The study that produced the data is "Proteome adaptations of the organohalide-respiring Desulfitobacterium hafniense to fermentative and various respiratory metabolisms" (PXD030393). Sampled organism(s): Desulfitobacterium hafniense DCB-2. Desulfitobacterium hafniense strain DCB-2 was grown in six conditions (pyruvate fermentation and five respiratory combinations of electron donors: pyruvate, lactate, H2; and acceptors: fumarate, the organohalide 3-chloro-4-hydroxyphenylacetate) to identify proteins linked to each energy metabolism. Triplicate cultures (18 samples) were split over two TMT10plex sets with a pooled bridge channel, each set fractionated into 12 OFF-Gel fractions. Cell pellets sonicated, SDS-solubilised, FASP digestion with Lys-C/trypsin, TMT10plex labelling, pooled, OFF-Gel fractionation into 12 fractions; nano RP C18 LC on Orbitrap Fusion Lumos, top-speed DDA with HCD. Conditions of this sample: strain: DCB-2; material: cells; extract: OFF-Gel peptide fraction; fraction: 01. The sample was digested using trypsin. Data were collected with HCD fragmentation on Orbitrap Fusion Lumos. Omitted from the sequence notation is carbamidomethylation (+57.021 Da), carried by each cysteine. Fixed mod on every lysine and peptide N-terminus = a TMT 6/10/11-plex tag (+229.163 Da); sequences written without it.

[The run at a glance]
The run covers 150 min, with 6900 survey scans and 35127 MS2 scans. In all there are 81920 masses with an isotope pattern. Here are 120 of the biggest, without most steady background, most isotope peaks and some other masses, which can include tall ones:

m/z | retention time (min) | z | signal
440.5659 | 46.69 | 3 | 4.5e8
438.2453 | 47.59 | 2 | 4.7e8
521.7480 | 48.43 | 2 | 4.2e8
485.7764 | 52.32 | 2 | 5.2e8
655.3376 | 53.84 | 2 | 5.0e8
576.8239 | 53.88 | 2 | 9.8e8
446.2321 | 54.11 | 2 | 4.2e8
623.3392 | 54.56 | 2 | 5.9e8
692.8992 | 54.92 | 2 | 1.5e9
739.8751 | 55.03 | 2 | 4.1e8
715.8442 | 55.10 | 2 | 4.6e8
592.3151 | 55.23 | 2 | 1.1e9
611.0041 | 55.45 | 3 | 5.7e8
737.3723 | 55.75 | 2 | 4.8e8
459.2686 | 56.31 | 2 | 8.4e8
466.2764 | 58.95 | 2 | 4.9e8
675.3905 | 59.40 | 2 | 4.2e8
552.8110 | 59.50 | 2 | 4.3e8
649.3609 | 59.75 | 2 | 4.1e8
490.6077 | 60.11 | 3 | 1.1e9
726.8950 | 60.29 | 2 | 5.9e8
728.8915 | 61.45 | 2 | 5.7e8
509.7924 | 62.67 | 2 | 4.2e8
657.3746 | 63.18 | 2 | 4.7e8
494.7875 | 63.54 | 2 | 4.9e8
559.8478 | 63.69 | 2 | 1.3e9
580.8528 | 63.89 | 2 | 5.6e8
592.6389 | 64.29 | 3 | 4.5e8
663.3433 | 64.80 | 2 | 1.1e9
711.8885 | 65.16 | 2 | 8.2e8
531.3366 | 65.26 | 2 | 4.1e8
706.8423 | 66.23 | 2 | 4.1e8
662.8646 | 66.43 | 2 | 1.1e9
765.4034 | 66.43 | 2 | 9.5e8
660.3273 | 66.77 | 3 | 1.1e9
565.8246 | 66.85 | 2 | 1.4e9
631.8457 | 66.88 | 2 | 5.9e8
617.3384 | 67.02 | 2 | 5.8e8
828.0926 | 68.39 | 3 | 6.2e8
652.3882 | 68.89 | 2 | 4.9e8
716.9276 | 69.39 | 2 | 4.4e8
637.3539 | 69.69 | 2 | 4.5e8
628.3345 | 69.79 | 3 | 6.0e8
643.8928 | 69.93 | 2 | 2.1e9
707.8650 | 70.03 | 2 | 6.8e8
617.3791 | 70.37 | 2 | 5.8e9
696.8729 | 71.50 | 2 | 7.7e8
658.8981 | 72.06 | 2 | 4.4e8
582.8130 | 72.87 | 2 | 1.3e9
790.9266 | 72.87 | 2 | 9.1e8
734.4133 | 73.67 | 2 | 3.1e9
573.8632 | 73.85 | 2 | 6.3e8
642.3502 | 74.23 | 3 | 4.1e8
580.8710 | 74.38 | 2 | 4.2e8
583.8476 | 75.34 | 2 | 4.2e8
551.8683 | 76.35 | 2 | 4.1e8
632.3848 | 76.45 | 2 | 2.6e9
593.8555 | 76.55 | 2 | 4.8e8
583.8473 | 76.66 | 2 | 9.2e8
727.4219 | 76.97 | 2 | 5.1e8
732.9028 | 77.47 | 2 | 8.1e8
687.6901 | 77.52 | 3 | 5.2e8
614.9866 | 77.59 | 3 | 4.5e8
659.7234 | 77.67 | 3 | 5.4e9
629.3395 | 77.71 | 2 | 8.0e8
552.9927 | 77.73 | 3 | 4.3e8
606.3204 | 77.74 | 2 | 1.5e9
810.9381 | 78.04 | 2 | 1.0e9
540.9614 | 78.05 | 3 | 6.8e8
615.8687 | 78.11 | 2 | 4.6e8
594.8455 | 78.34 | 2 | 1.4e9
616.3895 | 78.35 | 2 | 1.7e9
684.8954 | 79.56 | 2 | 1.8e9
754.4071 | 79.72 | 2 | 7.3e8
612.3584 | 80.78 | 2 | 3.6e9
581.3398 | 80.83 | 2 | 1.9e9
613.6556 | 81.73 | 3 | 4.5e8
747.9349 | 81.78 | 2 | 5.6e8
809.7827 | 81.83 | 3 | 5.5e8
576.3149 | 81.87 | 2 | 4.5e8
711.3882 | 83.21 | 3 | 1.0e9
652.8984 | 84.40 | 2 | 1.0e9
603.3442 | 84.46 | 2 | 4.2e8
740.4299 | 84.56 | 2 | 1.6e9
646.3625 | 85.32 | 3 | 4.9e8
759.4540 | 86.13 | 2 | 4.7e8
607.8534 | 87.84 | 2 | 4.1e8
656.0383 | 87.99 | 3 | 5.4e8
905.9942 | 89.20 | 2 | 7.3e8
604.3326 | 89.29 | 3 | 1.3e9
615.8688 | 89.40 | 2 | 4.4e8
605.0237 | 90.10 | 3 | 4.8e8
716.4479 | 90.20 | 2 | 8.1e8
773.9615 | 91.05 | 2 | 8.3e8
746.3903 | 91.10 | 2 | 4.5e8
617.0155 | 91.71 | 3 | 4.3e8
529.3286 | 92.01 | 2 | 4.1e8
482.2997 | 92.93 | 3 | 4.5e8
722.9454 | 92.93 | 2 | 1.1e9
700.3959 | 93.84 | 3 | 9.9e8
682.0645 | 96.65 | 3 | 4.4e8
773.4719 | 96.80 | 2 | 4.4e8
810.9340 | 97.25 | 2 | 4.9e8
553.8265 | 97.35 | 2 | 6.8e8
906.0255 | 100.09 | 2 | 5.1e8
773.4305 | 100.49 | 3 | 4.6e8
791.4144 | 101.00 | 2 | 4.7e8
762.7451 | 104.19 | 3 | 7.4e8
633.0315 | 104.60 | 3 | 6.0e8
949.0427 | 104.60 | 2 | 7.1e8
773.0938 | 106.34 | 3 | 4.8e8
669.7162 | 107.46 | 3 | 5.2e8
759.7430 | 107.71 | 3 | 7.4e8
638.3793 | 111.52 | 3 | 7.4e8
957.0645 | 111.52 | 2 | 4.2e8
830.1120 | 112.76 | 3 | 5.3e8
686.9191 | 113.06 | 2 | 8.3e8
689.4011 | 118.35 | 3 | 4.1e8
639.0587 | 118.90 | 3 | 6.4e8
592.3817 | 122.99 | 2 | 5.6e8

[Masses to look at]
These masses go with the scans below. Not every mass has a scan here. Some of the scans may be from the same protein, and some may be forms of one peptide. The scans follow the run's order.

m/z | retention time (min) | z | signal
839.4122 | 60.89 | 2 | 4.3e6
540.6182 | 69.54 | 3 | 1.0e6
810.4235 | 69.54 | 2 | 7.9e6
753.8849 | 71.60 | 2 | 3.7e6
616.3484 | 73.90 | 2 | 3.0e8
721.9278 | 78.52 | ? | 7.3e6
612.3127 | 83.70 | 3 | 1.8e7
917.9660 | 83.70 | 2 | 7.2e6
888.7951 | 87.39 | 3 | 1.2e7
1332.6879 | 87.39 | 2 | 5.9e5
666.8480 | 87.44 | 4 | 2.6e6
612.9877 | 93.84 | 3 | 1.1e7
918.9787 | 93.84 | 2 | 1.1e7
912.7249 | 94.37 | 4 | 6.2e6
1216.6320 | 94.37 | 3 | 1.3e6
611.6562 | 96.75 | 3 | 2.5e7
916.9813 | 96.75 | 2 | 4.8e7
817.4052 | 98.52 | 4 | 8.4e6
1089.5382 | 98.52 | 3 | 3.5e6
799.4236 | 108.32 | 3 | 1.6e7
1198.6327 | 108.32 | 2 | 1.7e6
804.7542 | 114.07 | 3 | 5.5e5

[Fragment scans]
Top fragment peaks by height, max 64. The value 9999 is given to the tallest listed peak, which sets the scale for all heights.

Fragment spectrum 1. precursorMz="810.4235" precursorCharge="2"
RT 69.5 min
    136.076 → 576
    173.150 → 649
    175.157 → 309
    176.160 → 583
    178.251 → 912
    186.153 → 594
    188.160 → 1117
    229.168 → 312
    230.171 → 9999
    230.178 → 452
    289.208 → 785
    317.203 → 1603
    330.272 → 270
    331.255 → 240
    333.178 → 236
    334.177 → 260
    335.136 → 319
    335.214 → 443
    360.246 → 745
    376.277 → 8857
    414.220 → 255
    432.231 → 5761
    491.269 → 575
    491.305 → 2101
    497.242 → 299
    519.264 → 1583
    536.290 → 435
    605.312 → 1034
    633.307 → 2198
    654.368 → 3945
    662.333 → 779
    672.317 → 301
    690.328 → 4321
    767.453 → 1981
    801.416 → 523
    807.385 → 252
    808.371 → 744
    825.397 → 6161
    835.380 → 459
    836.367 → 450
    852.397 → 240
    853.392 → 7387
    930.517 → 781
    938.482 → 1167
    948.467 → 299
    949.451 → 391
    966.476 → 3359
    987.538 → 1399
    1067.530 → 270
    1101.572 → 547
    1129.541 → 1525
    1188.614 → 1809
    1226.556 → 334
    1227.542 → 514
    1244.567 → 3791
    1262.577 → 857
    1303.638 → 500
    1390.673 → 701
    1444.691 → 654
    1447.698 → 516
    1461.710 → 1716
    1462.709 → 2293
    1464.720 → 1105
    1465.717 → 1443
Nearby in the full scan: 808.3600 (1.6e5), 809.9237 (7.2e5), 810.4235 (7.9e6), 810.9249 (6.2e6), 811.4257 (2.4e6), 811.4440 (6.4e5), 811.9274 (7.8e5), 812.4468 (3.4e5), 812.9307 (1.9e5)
Identified fragments:
y1+: 376.277
y2+: 491.305
y3+: 654.368
y4+: 767.453
y5+: 930.517
y6+: 987.538
y7+: 1101.572
y8+: 1188.614
y9+: 1303.638
b1+: 317.203
b2+: 432.231
b3+: 519.264
b4+: 633.307
b5+: 690.328
b6+: 853.392
b7+: 966.476
b8+: 1129.541
b9+: 1244.567
b2-H2O+: 414.220
b5-H2O+: 672.317
b6-H2O+: 835.380
b6-NH3+: 836.367
b7-H2O+: 948.467
b7-NH3+: 949.451
b9-H2O+: 1226.556
b9-NH3+: 1227.542
a1+: 289.208
a3+: 491.269
a4+: 605.312
a5+: 662.333
a6+: 825.397
a7+: 938.482
p-H2O++: 801.416
GYI internal: 334.177
NGY internal: 335.136
GYIY internal: 497.242
imm Y: 136.076
cleaved tag: 230.171
Rank 1: SDSNGYIYDK [confident, 99%]

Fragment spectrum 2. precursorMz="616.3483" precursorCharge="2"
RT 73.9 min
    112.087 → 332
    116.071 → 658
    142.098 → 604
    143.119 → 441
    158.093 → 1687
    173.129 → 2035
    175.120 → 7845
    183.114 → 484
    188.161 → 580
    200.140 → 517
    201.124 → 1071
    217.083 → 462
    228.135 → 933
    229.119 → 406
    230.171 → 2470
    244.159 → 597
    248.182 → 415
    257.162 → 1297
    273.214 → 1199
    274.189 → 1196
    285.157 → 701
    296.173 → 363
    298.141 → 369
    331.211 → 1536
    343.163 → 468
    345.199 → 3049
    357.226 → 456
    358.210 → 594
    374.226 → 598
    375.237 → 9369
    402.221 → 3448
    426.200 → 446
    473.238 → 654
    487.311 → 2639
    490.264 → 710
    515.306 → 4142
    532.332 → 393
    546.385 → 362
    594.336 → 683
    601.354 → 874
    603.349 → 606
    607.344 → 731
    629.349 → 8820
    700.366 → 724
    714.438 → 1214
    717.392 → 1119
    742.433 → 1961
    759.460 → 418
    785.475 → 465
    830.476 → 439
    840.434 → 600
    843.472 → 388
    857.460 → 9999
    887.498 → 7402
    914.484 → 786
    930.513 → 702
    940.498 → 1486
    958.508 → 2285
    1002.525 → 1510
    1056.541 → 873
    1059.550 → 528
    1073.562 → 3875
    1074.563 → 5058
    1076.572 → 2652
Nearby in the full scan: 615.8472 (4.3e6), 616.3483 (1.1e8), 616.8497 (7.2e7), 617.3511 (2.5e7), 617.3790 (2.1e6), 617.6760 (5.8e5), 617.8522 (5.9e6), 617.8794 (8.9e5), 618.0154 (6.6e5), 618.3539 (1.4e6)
Identified fragments:
y1+: 175.120
y2+: 274.189
y3+: 375.237
y4+: 490.264
y5+: 603.349
y6+: 717.392
y7+: 830.476
y8+: 887.498
b1+: 345.199
b2+: 402.221
b3+: 515.306
b4+: 629.349
b5+: 742.433
b6+: 857.460
b7+: 958.508
y1-NH3+: 158.093
y2-NH3+: 257.162
y3-H2O+: 357.226
y3-NH3+: 358.210
y4-NH3+: 473.238
y6-NH3+: 700.366
b6-NH3+: 840.434
b7-H2O+: 940.498
a2+: 374.226
a3+: 487.311
a4+: 601.354
a5+: 714.438
a7+: 930.513
p-H2O++: 607.344
TV-CO internal: 173.129
TV-H2O internal: 183.114
IN-CO internal: 200.140
TV internal: 201.124
DT internal: 217.083
IN internal: 228.135
LD internal: 229.119
GIN internal: 285.157
NLD internal: 343.163
imm R-NH3: 112.087
cleaved tag: 230.171
Rank 1: DGINLDTVR [confident, 99%]

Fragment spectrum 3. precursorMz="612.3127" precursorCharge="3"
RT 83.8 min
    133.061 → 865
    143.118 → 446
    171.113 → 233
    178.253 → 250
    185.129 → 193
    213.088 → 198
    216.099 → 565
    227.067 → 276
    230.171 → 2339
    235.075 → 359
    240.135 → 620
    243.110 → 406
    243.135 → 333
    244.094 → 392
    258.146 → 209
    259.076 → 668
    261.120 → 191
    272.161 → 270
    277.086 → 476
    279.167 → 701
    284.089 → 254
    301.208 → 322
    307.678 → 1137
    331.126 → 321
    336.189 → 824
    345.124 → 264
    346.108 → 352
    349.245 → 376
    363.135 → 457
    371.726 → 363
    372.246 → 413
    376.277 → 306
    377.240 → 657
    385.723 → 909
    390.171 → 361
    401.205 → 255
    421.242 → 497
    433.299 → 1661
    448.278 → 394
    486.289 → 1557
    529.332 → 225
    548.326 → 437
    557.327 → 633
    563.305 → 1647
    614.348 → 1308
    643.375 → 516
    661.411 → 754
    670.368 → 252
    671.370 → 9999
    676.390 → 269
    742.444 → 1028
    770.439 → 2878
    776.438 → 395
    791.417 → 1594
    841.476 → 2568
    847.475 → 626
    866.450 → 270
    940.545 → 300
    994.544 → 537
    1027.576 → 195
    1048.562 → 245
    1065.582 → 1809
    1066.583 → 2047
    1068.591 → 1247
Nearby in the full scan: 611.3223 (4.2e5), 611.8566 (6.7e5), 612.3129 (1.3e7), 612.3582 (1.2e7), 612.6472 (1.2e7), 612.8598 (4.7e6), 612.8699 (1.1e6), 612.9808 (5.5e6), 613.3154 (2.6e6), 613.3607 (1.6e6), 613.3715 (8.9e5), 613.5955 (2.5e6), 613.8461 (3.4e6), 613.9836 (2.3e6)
Identified fragments:
y1+: 133.061
y2+: 261.120
b1+: 301.208
b2+: 372.246
b3+: 486.289
b4+: 557.327
b5+: 614.348
b6+: 671.370
b7+: 770.439
b8+: 841.476
b9+: 940.545
b10+: 1027.576
y2-H2O+: 243.110
y2-NH3+: 244.094
y3-NH3+: 331.126
a4+: 529.332
a6+: 643.375
a7+: 742.444
VA-CO internal: 143.118
VA internal: 171.113
AL internal: 185.129
SQ internal: 216.099
M(ox)S internal: 235.075
AVS-H2O internal: 240.135
LE internal: 243.135
AVS internal: 258.146
EM(ox)-H2O internal: 259.076
SAL internal: 272.161
EM(ox) internal: 277.086
M(ox)SQ-H2O internal: 345.124
M(ox)SQ internal: 363.135
LEM(ox) internal: 390.171
SALE internal: 401.205
cleaved tag: 230.171
Rank 1: AANAGGVAVSALEM(ox)SQN [confident, 99%]

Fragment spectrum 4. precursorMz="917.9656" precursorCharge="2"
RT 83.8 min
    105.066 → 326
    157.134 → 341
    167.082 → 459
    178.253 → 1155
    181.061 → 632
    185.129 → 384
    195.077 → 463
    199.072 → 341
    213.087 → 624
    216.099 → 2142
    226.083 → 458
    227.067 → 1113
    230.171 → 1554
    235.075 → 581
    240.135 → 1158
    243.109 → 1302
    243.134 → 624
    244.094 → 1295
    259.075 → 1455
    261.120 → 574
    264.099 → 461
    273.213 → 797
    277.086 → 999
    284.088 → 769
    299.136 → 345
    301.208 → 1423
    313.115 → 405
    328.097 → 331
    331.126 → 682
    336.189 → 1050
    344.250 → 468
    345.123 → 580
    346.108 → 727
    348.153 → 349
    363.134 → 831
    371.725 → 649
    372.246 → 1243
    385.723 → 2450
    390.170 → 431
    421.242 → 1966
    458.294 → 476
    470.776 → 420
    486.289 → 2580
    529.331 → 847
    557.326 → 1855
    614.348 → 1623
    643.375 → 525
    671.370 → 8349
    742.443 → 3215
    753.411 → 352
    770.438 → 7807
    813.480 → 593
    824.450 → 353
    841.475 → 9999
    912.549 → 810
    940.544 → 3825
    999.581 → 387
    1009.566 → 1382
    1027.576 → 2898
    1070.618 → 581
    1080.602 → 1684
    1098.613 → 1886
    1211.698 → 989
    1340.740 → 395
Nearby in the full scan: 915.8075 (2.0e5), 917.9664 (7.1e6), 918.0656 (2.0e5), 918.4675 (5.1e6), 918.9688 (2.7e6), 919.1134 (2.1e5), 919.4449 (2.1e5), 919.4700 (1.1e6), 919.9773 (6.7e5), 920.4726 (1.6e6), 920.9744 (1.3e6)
Same neutral mass as scan 3, at another charge and at about the same time. Shared peaks include scan 3's b4+, b5+, b6+, b7+, b8+, b9+, b10+ and y2+.
Identified fragments:
y2+: 261.120
y3+: 348.153
b1+: 301.208
b2+: 372.246
b3+: 486.289
b4+: 557.326
b5+: 614.348
b6+: 671.370
b7+: 770.438
b8+: 841.475
b9+: 940.544
b10+: 1027.576
b11+: 1098.613
b12+: 1211.698
b13+: 1340.740
y2-H2O+: 243.109
y2-NH3+: 244.094
y3-NH3+: 331.126
b7-NH3+: 753.411
b8-NH3+: 824.450
b10-H2O+: 1009.566
b11-H2O+: 1080.602
a1+: 273.213
a2+: 344.250
a3+: 458.294
a4+: 529.331
a6+: 643.375
a7+: 742.443
a8+: 813.480
a9+: 912.549
a10+: 999.581
a11+: 1070.618
AL-CO internal: 157.134
AL internal: 185.129
SQ internal: 216.099
M(ox)S internal: 235.075
LE internal: 243.134
EM(ox)-H2O internal: 259.075
EM(ox) internal: 277.086
M(ox)SQ-H2O internal: 345.123
M(ox)SQ internal: 363.134
LEM(ox) internal: 390.170
cleaved tag: 230.171
Rank 1: AANAGGVAVSALEM(ox)SQN [confident, 99%]

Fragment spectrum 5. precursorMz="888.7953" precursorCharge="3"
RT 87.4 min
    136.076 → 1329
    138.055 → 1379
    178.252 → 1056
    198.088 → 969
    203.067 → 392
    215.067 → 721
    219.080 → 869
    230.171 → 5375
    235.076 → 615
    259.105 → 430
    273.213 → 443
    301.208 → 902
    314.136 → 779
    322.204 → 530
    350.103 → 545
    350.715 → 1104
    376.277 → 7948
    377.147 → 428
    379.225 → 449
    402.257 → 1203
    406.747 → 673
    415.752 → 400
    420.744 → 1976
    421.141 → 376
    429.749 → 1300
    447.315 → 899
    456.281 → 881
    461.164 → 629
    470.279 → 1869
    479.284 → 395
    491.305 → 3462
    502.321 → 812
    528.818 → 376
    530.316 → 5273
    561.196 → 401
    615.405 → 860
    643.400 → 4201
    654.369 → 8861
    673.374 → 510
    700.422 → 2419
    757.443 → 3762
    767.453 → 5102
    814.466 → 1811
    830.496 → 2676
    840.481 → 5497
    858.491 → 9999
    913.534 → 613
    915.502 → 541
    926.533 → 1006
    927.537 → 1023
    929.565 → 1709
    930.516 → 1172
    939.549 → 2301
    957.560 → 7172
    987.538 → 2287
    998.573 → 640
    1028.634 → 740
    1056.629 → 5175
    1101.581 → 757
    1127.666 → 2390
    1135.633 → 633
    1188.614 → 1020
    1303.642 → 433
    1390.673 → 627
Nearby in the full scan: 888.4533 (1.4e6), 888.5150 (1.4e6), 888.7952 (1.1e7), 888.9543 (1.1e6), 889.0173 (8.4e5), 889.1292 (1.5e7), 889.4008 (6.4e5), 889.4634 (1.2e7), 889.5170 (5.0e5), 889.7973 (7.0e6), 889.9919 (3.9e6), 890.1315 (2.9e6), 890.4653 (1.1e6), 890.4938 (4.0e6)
Relative to scan 1, the neutral mass is about 1044.53 Da heavier. The peaks in common include scan 1's y2+, y3+, y4+, y5+, y6+, y7+, y8+ and y9+.
Identified fragments:
y1+: 376.277
y2+: 491.305
y3+: 654.369
y4+: 767.453
y5+: 930.516
y6+: 987.538
y7+: 1101.581
y8+: 1188.614
y9+: 1303.642
y10+: 1390.673
b1+: 301.208
b2+: 402.257
b3+: 530.316
b4+: 643.400
b5+: 700.422
b6+: 757.443
b7+: 858.491
b8+: 957.560
b9+: 1056.629
b10+: 1127.666
b7-H2O+: 840.481
b8-H2O+: 939.549
a1+: 273.213
a3+: 502.321
a4+: 615.405
a7+: 830.496
a8+: 929.565
a9+: 1028.634
SD internal: 203.067
AM(ox) internal: 219.080
M(ox)S internal: 235.076
SNG internal: 259.105
M(ox)SD internal: 350.103
AM(ox)SD internal: 421.141
imm Y: 136.076
cleaved tag: 230.171
Rank 1: ATQLGGTVVAM(ox)SDSNGYIYDK [confident, 99%]

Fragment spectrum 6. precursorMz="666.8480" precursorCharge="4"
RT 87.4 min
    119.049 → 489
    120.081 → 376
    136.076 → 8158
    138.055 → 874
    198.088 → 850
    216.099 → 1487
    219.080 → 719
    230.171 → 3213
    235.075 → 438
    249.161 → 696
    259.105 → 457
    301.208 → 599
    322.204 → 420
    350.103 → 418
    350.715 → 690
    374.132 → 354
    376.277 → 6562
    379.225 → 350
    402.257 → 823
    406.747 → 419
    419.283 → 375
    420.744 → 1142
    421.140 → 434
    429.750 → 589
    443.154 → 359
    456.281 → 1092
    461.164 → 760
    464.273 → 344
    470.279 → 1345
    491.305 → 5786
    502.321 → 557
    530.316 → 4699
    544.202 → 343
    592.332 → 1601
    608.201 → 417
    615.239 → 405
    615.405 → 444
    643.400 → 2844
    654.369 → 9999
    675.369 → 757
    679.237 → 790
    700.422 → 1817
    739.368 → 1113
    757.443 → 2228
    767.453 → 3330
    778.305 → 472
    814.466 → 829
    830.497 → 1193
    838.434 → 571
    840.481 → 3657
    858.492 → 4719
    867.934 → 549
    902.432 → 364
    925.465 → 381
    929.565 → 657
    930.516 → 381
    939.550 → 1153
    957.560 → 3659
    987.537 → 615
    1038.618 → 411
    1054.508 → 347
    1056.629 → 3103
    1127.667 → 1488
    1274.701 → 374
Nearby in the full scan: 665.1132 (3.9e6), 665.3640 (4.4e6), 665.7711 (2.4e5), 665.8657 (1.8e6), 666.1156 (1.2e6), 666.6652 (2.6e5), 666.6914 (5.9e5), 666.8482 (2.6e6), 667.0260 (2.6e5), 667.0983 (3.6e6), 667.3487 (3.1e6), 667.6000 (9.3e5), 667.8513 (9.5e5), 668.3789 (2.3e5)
The same neutral mass as scan 5, in a different charge state and at about the same time. The peaks in common include that scan's b9+, b10+, y1+, y2+, y3+, y4+, y5+ and y6+.
Identified fragments:
y1+: 376.277
y2+: 491.305
y3+: 654.369
y4+: 767.453
y5+: 930.516
y6+: 987.537
b1+: 301.208
b2+: 402.257
b3+: 530.316
b4+: 643.400
b5+: 700.422
b6+: 757.443
b7+: 858.492
b8+: 957.560
b9+: 1056.629
b10+: 1127.667
b11+: 1274.701
b7-H2O+: 840.481
b8-H2O+: 939.550
b9-H2O+: 1038.618
a3+: 502.321
a4+: 615.405
a7+: 830.497
a8+: 929.565
GGT-H2O internal: 198.088
GGT internal: 216.099
AM(ox) internal: 219.080
M(ox)S internal: 235.075
SNG internal: 259.105
M(ox)SD internal: 350.103
DSNG internal: 374.132
AM(ox)SD internal: 421.140
imm Y: 136.076
cleaved tag: 230.171
Rank 1: ATQLGGTVVAM(ox)SDSNGYIYDK [confident, 99%]

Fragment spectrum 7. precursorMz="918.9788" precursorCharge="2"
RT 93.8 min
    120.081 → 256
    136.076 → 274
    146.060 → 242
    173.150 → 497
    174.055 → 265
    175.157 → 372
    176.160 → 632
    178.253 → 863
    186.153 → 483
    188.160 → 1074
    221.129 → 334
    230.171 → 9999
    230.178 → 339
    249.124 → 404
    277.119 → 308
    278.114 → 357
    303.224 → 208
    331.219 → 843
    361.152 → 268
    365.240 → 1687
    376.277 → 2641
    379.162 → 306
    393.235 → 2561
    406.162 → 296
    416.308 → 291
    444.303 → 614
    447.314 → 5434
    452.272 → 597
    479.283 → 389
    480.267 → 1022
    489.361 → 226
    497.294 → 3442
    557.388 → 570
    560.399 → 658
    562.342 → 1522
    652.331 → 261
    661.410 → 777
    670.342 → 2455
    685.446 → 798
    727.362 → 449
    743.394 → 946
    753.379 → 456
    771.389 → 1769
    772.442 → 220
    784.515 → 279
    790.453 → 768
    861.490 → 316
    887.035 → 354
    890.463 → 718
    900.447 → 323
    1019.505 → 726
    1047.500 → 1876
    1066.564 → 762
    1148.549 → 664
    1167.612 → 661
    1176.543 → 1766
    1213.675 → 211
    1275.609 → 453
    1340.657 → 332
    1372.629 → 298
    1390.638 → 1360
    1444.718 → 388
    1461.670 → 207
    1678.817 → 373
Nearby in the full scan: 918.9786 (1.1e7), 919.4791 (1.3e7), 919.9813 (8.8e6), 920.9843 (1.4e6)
Identified fragments:
y1+: 376.277
y2+: 447.314
y3+: 562.342
y4+: 661.410
y5+: 790.453
y7+: 1066.564
y8+: 1167.612
y10+: 1444.718
b1+: 393.235
b2+: 480.267
b3+: 670.342
b4+: 771.389
b6+: 1047.500
b7+: 1176.543
b8+: 1275.609
b9+: 1390.638
b10+: 1461.670
y5-H2O+: 772.442
y9-NH3+: 1340.657
b3-H2O+: 652.331
b4-H2O+: 753.379
b5-H2O+: 900.447
b9-H2O+: 1372.629
a1+: 365.240
a2+: 452.272
a4+: 743.394
a6+: 1019.505
a7+: 1148.549
TF-CO internal: 221.129
TF internal: 249.124
FE internal: 277.119
SW(kyn) internal: 278.114
SW(kyn)T-H2O internal: 361.152
SW(kyn)T internal: 379.162
FEE internal: 406.162
imm F: 120.081
imm Y: 136.076
cleaved tag: 230.171
Rank 1: YSW(kyn)TFEEVDAK [fairly confident, 90%]

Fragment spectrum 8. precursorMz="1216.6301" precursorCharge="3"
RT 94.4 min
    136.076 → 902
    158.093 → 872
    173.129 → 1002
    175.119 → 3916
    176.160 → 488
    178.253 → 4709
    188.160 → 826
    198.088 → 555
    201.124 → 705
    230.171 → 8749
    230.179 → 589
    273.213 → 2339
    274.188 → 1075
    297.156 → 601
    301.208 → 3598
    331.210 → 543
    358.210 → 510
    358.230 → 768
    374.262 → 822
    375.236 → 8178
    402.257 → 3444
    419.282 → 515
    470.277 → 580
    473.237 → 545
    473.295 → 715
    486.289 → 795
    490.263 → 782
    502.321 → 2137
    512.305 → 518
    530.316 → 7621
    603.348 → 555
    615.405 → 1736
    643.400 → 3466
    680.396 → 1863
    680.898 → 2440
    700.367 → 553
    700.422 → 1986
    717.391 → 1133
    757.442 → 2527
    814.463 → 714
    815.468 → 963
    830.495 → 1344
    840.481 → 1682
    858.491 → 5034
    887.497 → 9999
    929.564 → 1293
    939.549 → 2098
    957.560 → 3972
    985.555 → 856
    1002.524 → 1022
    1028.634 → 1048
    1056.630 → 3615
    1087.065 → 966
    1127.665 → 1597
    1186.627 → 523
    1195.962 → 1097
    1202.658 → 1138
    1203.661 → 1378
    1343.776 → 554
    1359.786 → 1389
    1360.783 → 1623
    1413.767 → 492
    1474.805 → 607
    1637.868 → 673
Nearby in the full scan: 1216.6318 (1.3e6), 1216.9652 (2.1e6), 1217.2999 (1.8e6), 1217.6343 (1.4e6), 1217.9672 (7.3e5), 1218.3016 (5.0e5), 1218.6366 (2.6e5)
Compared with scan 5, the neutral mass is about 983.50 Da heavier. Recurring here: scan 5's b3+, b4+, b5+, b6+, b7+, b8+, b9+ and b10+. Shifted by that mass: that scan's y1+ to 1359.786 (y10+ here), y2+ to 1474.805 (y11+ here), y3+ to 1637.868 (y12+ here).
Identified fragments:
y1+: 175.119
y2+: 274.188
y3+: 375.236
y4+: 490.263
y5+: 603.348
y6+: 717.391
y8+: 887.497
y9+: 1002.524
y10+: 1359.786
y10++: 680.396
y11+: 1474.805
y12+: 1637.868
b1+: 301.208
b2+: 402.257
b3+: 530.316
b4+: 643.400
b5+: 700.422
b6+: 757.442
b7+: 858.491
b8+: 957.560
b9+: 1056.630
b10+: 1127.665
y1-NH3+: 158.093
y3-NH3+: 358.210
y4-NH3+: 473.237
y6-NH3+: 700.367
b3-H2O+: 512.305
b7-H2O+: 840.481
b8-H2O+: 939.549
a1+: 273.213
a2+: 374.262
a3+: 502.321
a4+: 615.405
a7+: 830.495
a8+: 929.564
a9+: 1028.634
TV-CO internal: 173.129
TV internal: 201.124
DK internal: 473.295
imm Y: 136.076
cleaved tag: 230.171
y10++ iso1: 680.898
y10+ iso1: 1360.783
Rank 1: ATQLGGTVVAM(ox)SDSNGYIYDKDGINLDTVR [confident, 99%]

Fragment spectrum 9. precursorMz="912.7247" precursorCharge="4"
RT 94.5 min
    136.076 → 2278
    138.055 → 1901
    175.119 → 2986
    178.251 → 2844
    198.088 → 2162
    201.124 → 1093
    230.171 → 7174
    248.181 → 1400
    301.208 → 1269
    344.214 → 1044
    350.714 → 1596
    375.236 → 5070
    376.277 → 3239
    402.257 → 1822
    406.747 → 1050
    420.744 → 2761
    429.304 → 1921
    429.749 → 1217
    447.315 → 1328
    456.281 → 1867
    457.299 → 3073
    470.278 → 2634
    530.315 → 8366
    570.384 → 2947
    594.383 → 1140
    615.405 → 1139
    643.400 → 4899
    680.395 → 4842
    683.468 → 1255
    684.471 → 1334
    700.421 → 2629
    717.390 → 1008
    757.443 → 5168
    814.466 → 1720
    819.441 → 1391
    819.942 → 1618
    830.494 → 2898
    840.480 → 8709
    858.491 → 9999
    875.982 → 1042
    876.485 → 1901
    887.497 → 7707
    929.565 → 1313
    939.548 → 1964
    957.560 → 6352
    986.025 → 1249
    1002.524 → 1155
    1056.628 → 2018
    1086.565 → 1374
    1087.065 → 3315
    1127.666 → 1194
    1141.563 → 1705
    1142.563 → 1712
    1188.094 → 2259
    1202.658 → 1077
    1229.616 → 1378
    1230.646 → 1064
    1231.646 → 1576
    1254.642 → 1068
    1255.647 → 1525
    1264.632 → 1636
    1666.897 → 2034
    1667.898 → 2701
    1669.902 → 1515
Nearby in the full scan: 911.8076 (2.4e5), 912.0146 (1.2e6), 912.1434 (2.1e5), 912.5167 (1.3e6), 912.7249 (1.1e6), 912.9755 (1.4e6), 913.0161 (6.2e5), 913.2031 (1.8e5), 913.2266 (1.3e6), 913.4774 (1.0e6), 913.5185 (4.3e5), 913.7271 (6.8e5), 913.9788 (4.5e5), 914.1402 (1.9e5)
The same neutral mass as scan 8, at another charge and at about the same time. Recurring here: that scan's b9+, b10+, y1+, y3+, y6+, y8+, y9+ and y10++.
Identified fragments:
y1+: 175.119
y3+: 375.236
y6+: 717.390
y8+: 887.497
y9+: 1002.524
y10++: 680.395
y12++: 819.441
y13++: 875.982
y15++: 986.025
y17++: 1086.565
b1+: 301.208
b2+: 402.257
b3+: 530.315
b4+: 643.400
b5+: 700.421
b6+: 757.443
b7+: 858.491
b8+: 957.560
b9+: 1056.628
b10+: 1127.666
b7-H2O+: 840.480
b8-H2O+: 939.548
a4+: 615.405
a7+: 830.494
a8+: 929.565
TV internal: 201.124
imm Y: 136.076
cleaved tag: 230.171
y12++ iso1: 819.942
y13++ iso1: 876.485
y17++ iso1: 1087.065
Rank 1: ATQLGGTVVAM(ox)SDSNGYIYDKDGINLDTVR [confident, 99%]

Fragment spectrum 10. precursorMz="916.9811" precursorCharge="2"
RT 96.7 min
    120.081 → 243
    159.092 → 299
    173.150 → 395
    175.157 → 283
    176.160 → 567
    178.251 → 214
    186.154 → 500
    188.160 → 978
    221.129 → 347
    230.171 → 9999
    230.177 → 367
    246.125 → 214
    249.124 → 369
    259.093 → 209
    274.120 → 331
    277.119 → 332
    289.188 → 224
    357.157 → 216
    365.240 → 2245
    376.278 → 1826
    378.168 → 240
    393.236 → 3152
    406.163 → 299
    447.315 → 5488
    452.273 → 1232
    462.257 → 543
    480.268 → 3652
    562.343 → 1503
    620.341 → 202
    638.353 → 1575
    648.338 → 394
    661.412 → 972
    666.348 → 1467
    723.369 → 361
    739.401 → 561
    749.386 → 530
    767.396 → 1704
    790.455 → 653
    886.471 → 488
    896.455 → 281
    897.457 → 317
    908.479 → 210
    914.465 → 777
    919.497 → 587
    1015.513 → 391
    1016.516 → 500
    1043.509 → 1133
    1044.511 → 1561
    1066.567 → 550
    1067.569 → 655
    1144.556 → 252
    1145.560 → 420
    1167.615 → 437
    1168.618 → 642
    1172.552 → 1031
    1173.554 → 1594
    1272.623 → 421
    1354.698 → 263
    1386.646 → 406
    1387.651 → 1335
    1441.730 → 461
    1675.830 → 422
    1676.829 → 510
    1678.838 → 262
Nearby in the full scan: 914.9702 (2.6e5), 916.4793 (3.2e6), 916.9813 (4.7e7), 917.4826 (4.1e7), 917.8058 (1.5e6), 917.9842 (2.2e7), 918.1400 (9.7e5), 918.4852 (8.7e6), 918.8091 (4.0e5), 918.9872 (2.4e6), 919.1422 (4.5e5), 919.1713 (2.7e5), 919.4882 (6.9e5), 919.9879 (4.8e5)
Compared with scan 7, this peptide measures about 4.00 Da lighter. Shared peaks include that scan's b2+, y1+, y2+, y3+, y4+, y5+, y7+ and y8+. Moved by the same mass: scan 7's b3+ to 666.348, b4+ to 767.396, b6+ to 1043.509, b7+ to 1172.552, b9+ to 1386.646.
Identified fragments:
y1+: 376.278
y2+: 447.315
y3+: 562.343
y4+: 661.412
y5+: 790.455
y6+: 919.497
y7+: 1066.567
y8+: 1167.615
b1+: 393.236
b2+: 480.268
b3+: 666.348
b4+: 767.396
b5+: 914.465
b6+: 1043.509
b7+: 1172.552
b9+: 1386.646
b2-H2O+: 462.257
b3-H2O+: 648.338
b4-H2O+: 749.386
b5-H2O+: 896.455
a1+: 365.240
a2+: 452.273
a3+: 638.353
a4+: 739.401
a5+: 886.471
a6+: 1015.513
a7+: 1144.556
TF-CO internal: 221.129
SW-CO internal: 246.125
TF internal: 249.124
EE internal: 259.093
SW internal: 274.120
FE internal: 277.119
TFE internal: 378.168
FEE internal: 406.163
imm F: 120.081
imm W: 159.092
cleaved tag: 230.171
b5-H2O+ iso1: 897.457
y7+ iso1: 1067.569
Rank 1: YSWTFEEVDAK [confident, 99%]

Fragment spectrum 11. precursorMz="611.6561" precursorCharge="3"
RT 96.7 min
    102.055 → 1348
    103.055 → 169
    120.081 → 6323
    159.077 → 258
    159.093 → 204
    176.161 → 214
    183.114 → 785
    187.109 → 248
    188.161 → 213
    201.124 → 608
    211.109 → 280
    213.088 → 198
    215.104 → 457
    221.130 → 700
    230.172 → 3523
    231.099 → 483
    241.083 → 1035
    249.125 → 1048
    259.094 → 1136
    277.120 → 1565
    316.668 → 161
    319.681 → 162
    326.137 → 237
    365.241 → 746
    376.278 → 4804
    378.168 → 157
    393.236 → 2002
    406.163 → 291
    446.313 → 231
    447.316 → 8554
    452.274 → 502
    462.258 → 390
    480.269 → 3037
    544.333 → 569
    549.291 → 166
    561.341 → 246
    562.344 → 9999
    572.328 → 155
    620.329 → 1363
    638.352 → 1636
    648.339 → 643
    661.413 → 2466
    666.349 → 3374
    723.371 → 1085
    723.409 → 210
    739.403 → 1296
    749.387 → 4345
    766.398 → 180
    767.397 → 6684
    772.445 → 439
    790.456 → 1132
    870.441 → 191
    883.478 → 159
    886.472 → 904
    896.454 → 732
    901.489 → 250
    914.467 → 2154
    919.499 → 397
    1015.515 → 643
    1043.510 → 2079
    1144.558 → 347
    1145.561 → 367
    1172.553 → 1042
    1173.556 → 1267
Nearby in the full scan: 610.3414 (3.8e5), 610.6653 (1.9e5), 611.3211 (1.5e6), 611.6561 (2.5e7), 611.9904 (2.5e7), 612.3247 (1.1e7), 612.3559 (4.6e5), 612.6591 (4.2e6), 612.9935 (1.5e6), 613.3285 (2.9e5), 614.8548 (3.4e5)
The same neutral mass as scan 10, at another charge and at about the same time. The peaks in common include that scan's b6+, b7+, y1+, y2+, y3+, y4+, y5+ and y6+.
Identified fragments:
y1+: 376.278
y2+: 447.316
y3+: 562.344
y4+: 661.413
y5+: 790.456
y6+: 919.499
b1+: 393.236
b2+: 480.269
b3+: 666.349
b4+: 767.397
b5+: 914.467
b6+: 1043.510
b7+: 1172.553
y3-H2O+: 544.333
y5-H2O+: 772.445
y6-H2O+: 901.489
b2-H2O+: 462.258
b3-H2O+: 648.339
b4-H2O+: 749.387
b5-H2O+: 896.454
a1+: 365.241
a2+: 452.274
a3+: 638.352
a4+: 739.403
a5+: 886.472
a6+: 1015.515
a7+: 1144.558
VD-CO internal: 187.109
VD internal: 215.104
TF-CO internal: 221.130
EE-CO internal: 231.099
EE-H2O internal: 241.083
TF internal: 249.125
EE internal: 259.094
FE internal: 277.120
TFE internal: 378.168
FEE internal: 406.163
imm E: 102.055
imm F: 120.081
imm W: 159.093
cleaved tag: 230.172
a7+ iso1: 1145.561
b7+ iso1: 1173.556
Rank 1: YSWTFEEVDAK [confident, 99%]

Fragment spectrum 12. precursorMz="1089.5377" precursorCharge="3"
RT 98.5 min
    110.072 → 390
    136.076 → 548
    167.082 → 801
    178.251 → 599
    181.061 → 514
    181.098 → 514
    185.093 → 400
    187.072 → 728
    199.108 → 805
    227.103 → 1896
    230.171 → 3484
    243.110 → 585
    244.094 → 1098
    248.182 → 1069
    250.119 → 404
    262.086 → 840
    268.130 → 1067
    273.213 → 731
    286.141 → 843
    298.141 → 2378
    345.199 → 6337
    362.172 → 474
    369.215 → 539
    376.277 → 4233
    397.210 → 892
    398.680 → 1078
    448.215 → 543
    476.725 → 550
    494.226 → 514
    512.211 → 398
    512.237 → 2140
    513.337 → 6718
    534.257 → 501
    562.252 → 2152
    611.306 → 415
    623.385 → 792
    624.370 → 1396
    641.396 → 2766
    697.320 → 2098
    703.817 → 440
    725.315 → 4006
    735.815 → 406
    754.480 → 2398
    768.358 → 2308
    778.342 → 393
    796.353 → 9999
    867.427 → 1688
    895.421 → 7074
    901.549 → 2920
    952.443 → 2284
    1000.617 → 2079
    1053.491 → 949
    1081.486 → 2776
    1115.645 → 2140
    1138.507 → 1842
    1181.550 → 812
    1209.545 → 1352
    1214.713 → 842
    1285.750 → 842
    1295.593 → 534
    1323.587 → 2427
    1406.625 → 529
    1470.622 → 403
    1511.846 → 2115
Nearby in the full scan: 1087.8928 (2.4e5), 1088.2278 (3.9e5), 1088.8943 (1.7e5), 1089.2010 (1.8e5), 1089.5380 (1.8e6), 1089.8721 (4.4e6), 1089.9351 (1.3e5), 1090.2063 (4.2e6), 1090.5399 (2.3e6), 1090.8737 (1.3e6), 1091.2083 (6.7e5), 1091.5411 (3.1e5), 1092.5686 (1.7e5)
Identified fragments:
y1+: 376.277
y2+: 513.337
y3+: 641.396
y4+: 754.480
y5+: 901.549
y6+: 1000.617
y7+: 1115.645
y8+: 1214.713
y9+: 1285.750
y11+: 1511.846
b1+: 345.199
b3+: 562.252
b4+: 725.315
b5+: 796.353
b6+: 895.421
b7+: 952.443
b8+: 1081.486
b9+: 1138.507
b10+: 1209.545
b11+: 1323.587
b12+: 1470.622
y3-H2O+: 623.385
y3-NH3+: 624.370
b5-H2O+: 778.342
b12-CH4SO+: 1406.625
a3+: 534.257
a4+: 697.320
a5+: 768.358
a6+: 867.427
a8+: 1053.491
a10+: 1181.550
a11+: 1295.593
PS-H2O internal: 167.082
TP-H2O internal: 181.098
PS internal: 185.093
GE internal: 187.072
TP internal: 199.108
PE internal: 227.103
GAN internal: 243.110
GEG internal: 244.094
NM(ox) internal: 262.086
VGE-H2O internal: 268.130
VGE internal: 286.141
PEA internal: 298.141
DVF internal: 362.172
PEAV internal: 397.210
PSTPE internal: 512.237
PEAVDV internal: 611.306
imm H: 110.072
imm Y: 136.076
cleaved tag: 230.171
Rank 1: N(deam)GCYAVGEGANM(ox)PSTPEAVDVFLQHK [confident, 98%]

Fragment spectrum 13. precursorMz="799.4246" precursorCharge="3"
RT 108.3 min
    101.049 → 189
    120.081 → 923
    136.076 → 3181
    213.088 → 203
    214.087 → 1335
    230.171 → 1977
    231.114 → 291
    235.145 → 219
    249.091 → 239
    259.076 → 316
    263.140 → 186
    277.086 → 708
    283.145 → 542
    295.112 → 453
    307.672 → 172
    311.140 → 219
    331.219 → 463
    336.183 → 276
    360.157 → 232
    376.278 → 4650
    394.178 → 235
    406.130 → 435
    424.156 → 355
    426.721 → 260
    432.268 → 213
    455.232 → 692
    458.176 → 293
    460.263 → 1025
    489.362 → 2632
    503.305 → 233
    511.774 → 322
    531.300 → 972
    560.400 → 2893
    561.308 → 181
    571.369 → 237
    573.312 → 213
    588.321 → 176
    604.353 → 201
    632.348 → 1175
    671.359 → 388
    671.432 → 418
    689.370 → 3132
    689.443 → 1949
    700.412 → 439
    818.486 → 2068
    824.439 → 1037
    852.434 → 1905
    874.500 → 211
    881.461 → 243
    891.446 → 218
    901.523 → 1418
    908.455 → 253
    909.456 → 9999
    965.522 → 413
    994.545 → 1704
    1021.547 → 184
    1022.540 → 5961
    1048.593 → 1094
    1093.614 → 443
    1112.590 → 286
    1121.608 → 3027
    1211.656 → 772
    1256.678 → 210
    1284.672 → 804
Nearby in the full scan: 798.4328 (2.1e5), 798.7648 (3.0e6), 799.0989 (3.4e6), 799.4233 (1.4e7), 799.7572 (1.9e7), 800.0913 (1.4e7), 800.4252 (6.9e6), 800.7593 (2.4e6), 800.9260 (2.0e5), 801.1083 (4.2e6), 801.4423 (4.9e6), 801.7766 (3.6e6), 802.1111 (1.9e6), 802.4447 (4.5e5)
Identified fragments:
y1+: 376.278
y2+: 489.362
y3+: 560.400
y4+: 689.443
y5+: 818.486
y6+: 965.522
y7+: 1112.590
b1+: 331.219
b2+: 460.263
b3+: 531.300
b4+: 632.348
b5+: 689.370
b6+: 852.434
b7+: 909.456
b8+: 1022.540
b9+: 1121.608
b10+: 1284.672
y4-H2O+: 671.432
y6-CH4SO+: 901.523
y7-CH4SO+: 1048.593
y8-CH4SO+: 1211.656
b5-H2O+: 671.359
b7-H2O+: 891.446
a2+: 432.268
a3+: 503.305
a4+: 604.353
a6+: 824.439
a7+: 881.461
a8+: 994.545
a9+: 1093.614
a10+: 1256.678
VY-CO internal: 235.145
M(ox)E-CO internal: 249.091
M(ox)E-H2O internal: 259.076
VY internal: 263.140
M(ox)E internal: 277.086
YF-CO internal: 283.145
FM(ox) internal: 295.112
YF internal: 311.140
M(ox)EE internal: 406.130
FM(ox)E internal: 424.156
YFM(ox) internal: 458.176
imm F: 120.081
imm Y: 136.076
cleaved tag: 230.171
Rank 1: TEATGYGLVYFM(ox)EEALK [confident, 99%]

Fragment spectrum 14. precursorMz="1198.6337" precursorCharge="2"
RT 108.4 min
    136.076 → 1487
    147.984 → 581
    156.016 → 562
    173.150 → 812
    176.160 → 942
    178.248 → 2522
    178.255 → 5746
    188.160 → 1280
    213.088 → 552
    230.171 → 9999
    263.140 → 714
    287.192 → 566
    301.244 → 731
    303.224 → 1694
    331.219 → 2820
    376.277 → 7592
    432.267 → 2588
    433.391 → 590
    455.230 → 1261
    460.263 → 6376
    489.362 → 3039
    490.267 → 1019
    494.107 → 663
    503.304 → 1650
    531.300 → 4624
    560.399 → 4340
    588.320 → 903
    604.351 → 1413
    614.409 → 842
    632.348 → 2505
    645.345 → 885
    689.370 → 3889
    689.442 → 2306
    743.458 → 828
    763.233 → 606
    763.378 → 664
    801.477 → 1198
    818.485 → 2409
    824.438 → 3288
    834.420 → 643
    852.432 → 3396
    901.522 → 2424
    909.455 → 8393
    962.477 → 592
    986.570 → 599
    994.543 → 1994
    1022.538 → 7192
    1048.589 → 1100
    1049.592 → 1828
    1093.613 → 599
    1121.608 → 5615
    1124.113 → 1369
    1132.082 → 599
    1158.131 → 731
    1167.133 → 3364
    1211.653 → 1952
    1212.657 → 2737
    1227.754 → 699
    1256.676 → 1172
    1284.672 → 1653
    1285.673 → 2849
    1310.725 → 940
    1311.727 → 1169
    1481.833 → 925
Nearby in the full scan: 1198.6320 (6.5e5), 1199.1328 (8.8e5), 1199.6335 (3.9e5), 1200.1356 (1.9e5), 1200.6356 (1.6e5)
Same neutral mass as scan 13, at another charge and at about the same time. Shared peaks include scan 13's b8+, b9+, b10+, y1+, y2+, y3+, y4+ and y5+.
Identified fragments:
y1+: 376.277
y2+: 489.362
y3+: 560.399
y4+: 689.442
y5+: 818.485
b1+: 331.219
b2+: 460.263
b3+: 531.300
b4+: 632.348
b5+: 689.370
b6+: 852.432
b7+: 909.455
b8+: 1022.538
b9+: 1121.608
b10+: 1284.672
y6-CH4SO+: 901.522
y7-CH4SO+: 1048.589
y8-CH4SO+: 1211.653
y9-CH4SO+: 1310.725
b6-H2O+: 834.420
a1+: 303.224
a2+: 432.267
a3+: 503.304
a4+: 604.351
a6+: 824.438
a8+: 994.543
a9+: 1093.613
a10+: 1256.676
VY internal: 263.140
imm Y: 136.076
cleaved tag: 230.171
y8-CH4SO+ iso1: 1212.657
y9-CH4SO+ iso1: 1311.727
Rank 1: TEATGYGLVYFM(ox)EEALK [confident, 99%]

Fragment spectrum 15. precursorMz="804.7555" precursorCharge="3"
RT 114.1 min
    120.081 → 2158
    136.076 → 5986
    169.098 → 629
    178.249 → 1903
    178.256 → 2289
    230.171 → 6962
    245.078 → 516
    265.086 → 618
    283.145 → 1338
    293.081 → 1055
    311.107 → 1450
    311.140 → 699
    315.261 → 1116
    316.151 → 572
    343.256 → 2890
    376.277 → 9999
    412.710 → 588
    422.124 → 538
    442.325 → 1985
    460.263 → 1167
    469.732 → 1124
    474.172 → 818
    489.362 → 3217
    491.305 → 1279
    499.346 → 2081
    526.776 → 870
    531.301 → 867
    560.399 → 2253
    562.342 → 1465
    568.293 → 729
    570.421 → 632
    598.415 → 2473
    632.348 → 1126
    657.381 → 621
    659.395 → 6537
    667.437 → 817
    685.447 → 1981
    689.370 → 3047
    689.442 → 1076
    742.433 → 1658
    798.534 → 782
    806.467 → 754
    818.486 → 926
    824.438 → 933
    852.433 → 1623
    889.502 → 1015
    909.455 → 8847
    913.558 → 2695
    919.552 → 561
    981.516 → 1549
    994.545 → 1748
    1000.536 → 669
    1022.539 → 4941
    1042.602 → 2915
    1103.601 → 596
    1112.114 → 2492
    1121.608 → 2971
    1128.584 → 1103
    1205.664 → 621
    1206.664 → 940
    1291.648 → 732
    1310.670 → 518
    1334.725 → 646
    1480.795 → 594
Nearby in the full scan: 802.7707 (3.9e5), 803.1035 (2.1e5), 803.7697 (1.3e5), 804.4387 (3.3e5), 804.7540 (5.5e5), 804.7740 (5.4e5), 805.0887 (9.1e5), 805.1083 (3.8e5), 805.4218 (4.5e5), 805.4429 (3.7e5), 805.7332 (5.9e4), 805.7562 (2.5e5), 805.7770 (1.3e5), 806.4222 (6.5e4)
Relative to scan 14, this peptide measures about 15.99 Da heavier. The peaks in common include scan 14's b7+, b8+, b9+, y1+, y2+, y3+, y4+ and y5+.
Identified fragments:
y1+: 376.277
y2+: 489.362
y3+: 560.399
y4+: 689.442
y5+: 818.486
y6+: 981.516
y7+: 1128.584
y8+: 1291.648
b2+: 460.263
b3+: 531.301
b4+: 632.348
b5+: 689.370
b6+: 852.433
b7+: 909.455
b8+: 1022.539
b9+: 1121.608
b9-H2O+: 1103.601
a6+: 824.438
a8+: 994.545
M(diox)E-CO internal: 265.086
YF-CO internal: 283.145
M(diox)E internal: 293.081
FM(diox) internal: 311.107
YF internal: 311.140
M(diox)EE internal: 422.124
YFM(diox) internal: 474.172
imm F: 120.081
imm Y: 136.076
cleaved tag: 230.171
Rank 1: TEATGYGLVYFM(diox)EEALK [fairly confident, 90%]

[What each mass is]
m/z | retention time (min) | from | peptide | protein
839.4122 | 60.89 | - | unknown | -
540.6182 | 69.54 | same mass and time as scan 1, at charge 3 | SDSNGYIYDK | Glutamate dehydrogenase (B8G0B1)
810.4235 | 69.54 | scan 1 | SDSNGYIYDK | Glutamate dehydrogenase (B8G0B1)
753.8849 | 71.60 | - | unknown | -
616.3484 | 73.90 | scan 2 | DGINLDTVR | Glutamate dehydrogenase (B8G0B1)
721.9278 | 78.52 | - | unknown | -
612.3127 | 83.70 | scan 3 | AANAGGVAVSALEM(ox)SQN | Glutamate dehydrogenase (B8G0B1)
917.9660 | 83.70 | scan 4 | AANAGGVAVSALEM(ox)SQN | Glutamate dehydrogenase (B8G0B1)
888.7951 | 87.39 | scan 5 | ATQLGGTVVAM(ox)SDSNGYIYDK | Glutamate dehydrogenase (B8G0B1)
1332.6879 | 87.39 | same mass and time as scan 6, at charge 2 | ATQLGGTVVAM(ox)SDSNGYIYDK | Glutamate dehydrogenase (B8G0B1)
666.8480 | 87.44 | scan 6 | ATQLGGTVVAM(ox)SDSNGYIYDK | Glutamate dehydrogenase (B8G0B1)
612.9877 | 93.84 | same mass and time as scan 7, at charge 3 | YSW(kyn)TFEEVDAK | Glutamate dehydrogenase (B8G0B1)
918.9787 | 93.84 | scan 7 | YSW(kyn)TFEEVDAK | Glutamate dehydrogenase (B8G0B1)
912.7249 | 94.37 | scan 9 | ATQLGGTVVAM(ox)SDSNGYIYDKDGINLDTVR | Glutamate dehydrogenase (B8G0B1)
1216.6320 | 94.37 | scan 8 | ATQLGGTVVAM(ox)SDSNGYIYDKDGINLDTVR | Glutamate dehydrogenase (B8G0B1)
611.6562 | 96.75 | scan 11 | YSWTFEEVDAK | Glutamate dehydrogenase (B8G0B1)
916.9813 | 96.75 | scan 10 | YSWTFEEVDAK | Glutamate dehydrogenase (B8G0B1)
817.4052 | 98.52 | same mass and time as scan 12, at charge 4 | N(deam)GCYAVGEGANM(ox)PSTPEAVDVFLQHK | Glutamate dehydrogenase (B8G0B1)
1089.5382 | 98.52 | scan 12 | N(deam)GCYAVGEGANM(ox)PSTPEAVDVFLQHK | Glutamate dehydrogenase (B8G0B1)
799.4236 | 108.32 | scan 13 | TEATGYGLVYFM(ox)EEALK | Glutamate dehydrogenase (B8G0B1)
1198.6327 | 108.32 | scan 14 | TEATGYGLVYFM(ox)EEALK | Glutamate dehydrogenase (B8G0B1)
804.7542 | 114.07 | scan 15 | TEATGYGLVYFM(diox)EEALK | Glutamate dehydrogenase (B8G0B1)

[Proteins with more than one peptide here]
- Scans 1, 2, 3, 4, 5, 6, 7, 8, 9, 10, 11, 12, 13, 14 and 15: 8 peptides of Glutamate dehydrogenase (Dhaf_4852, B8G0B1). These scans cover residues 205-221, 248-277, 334-359, 367-383 and 387-397 of its 444 residues.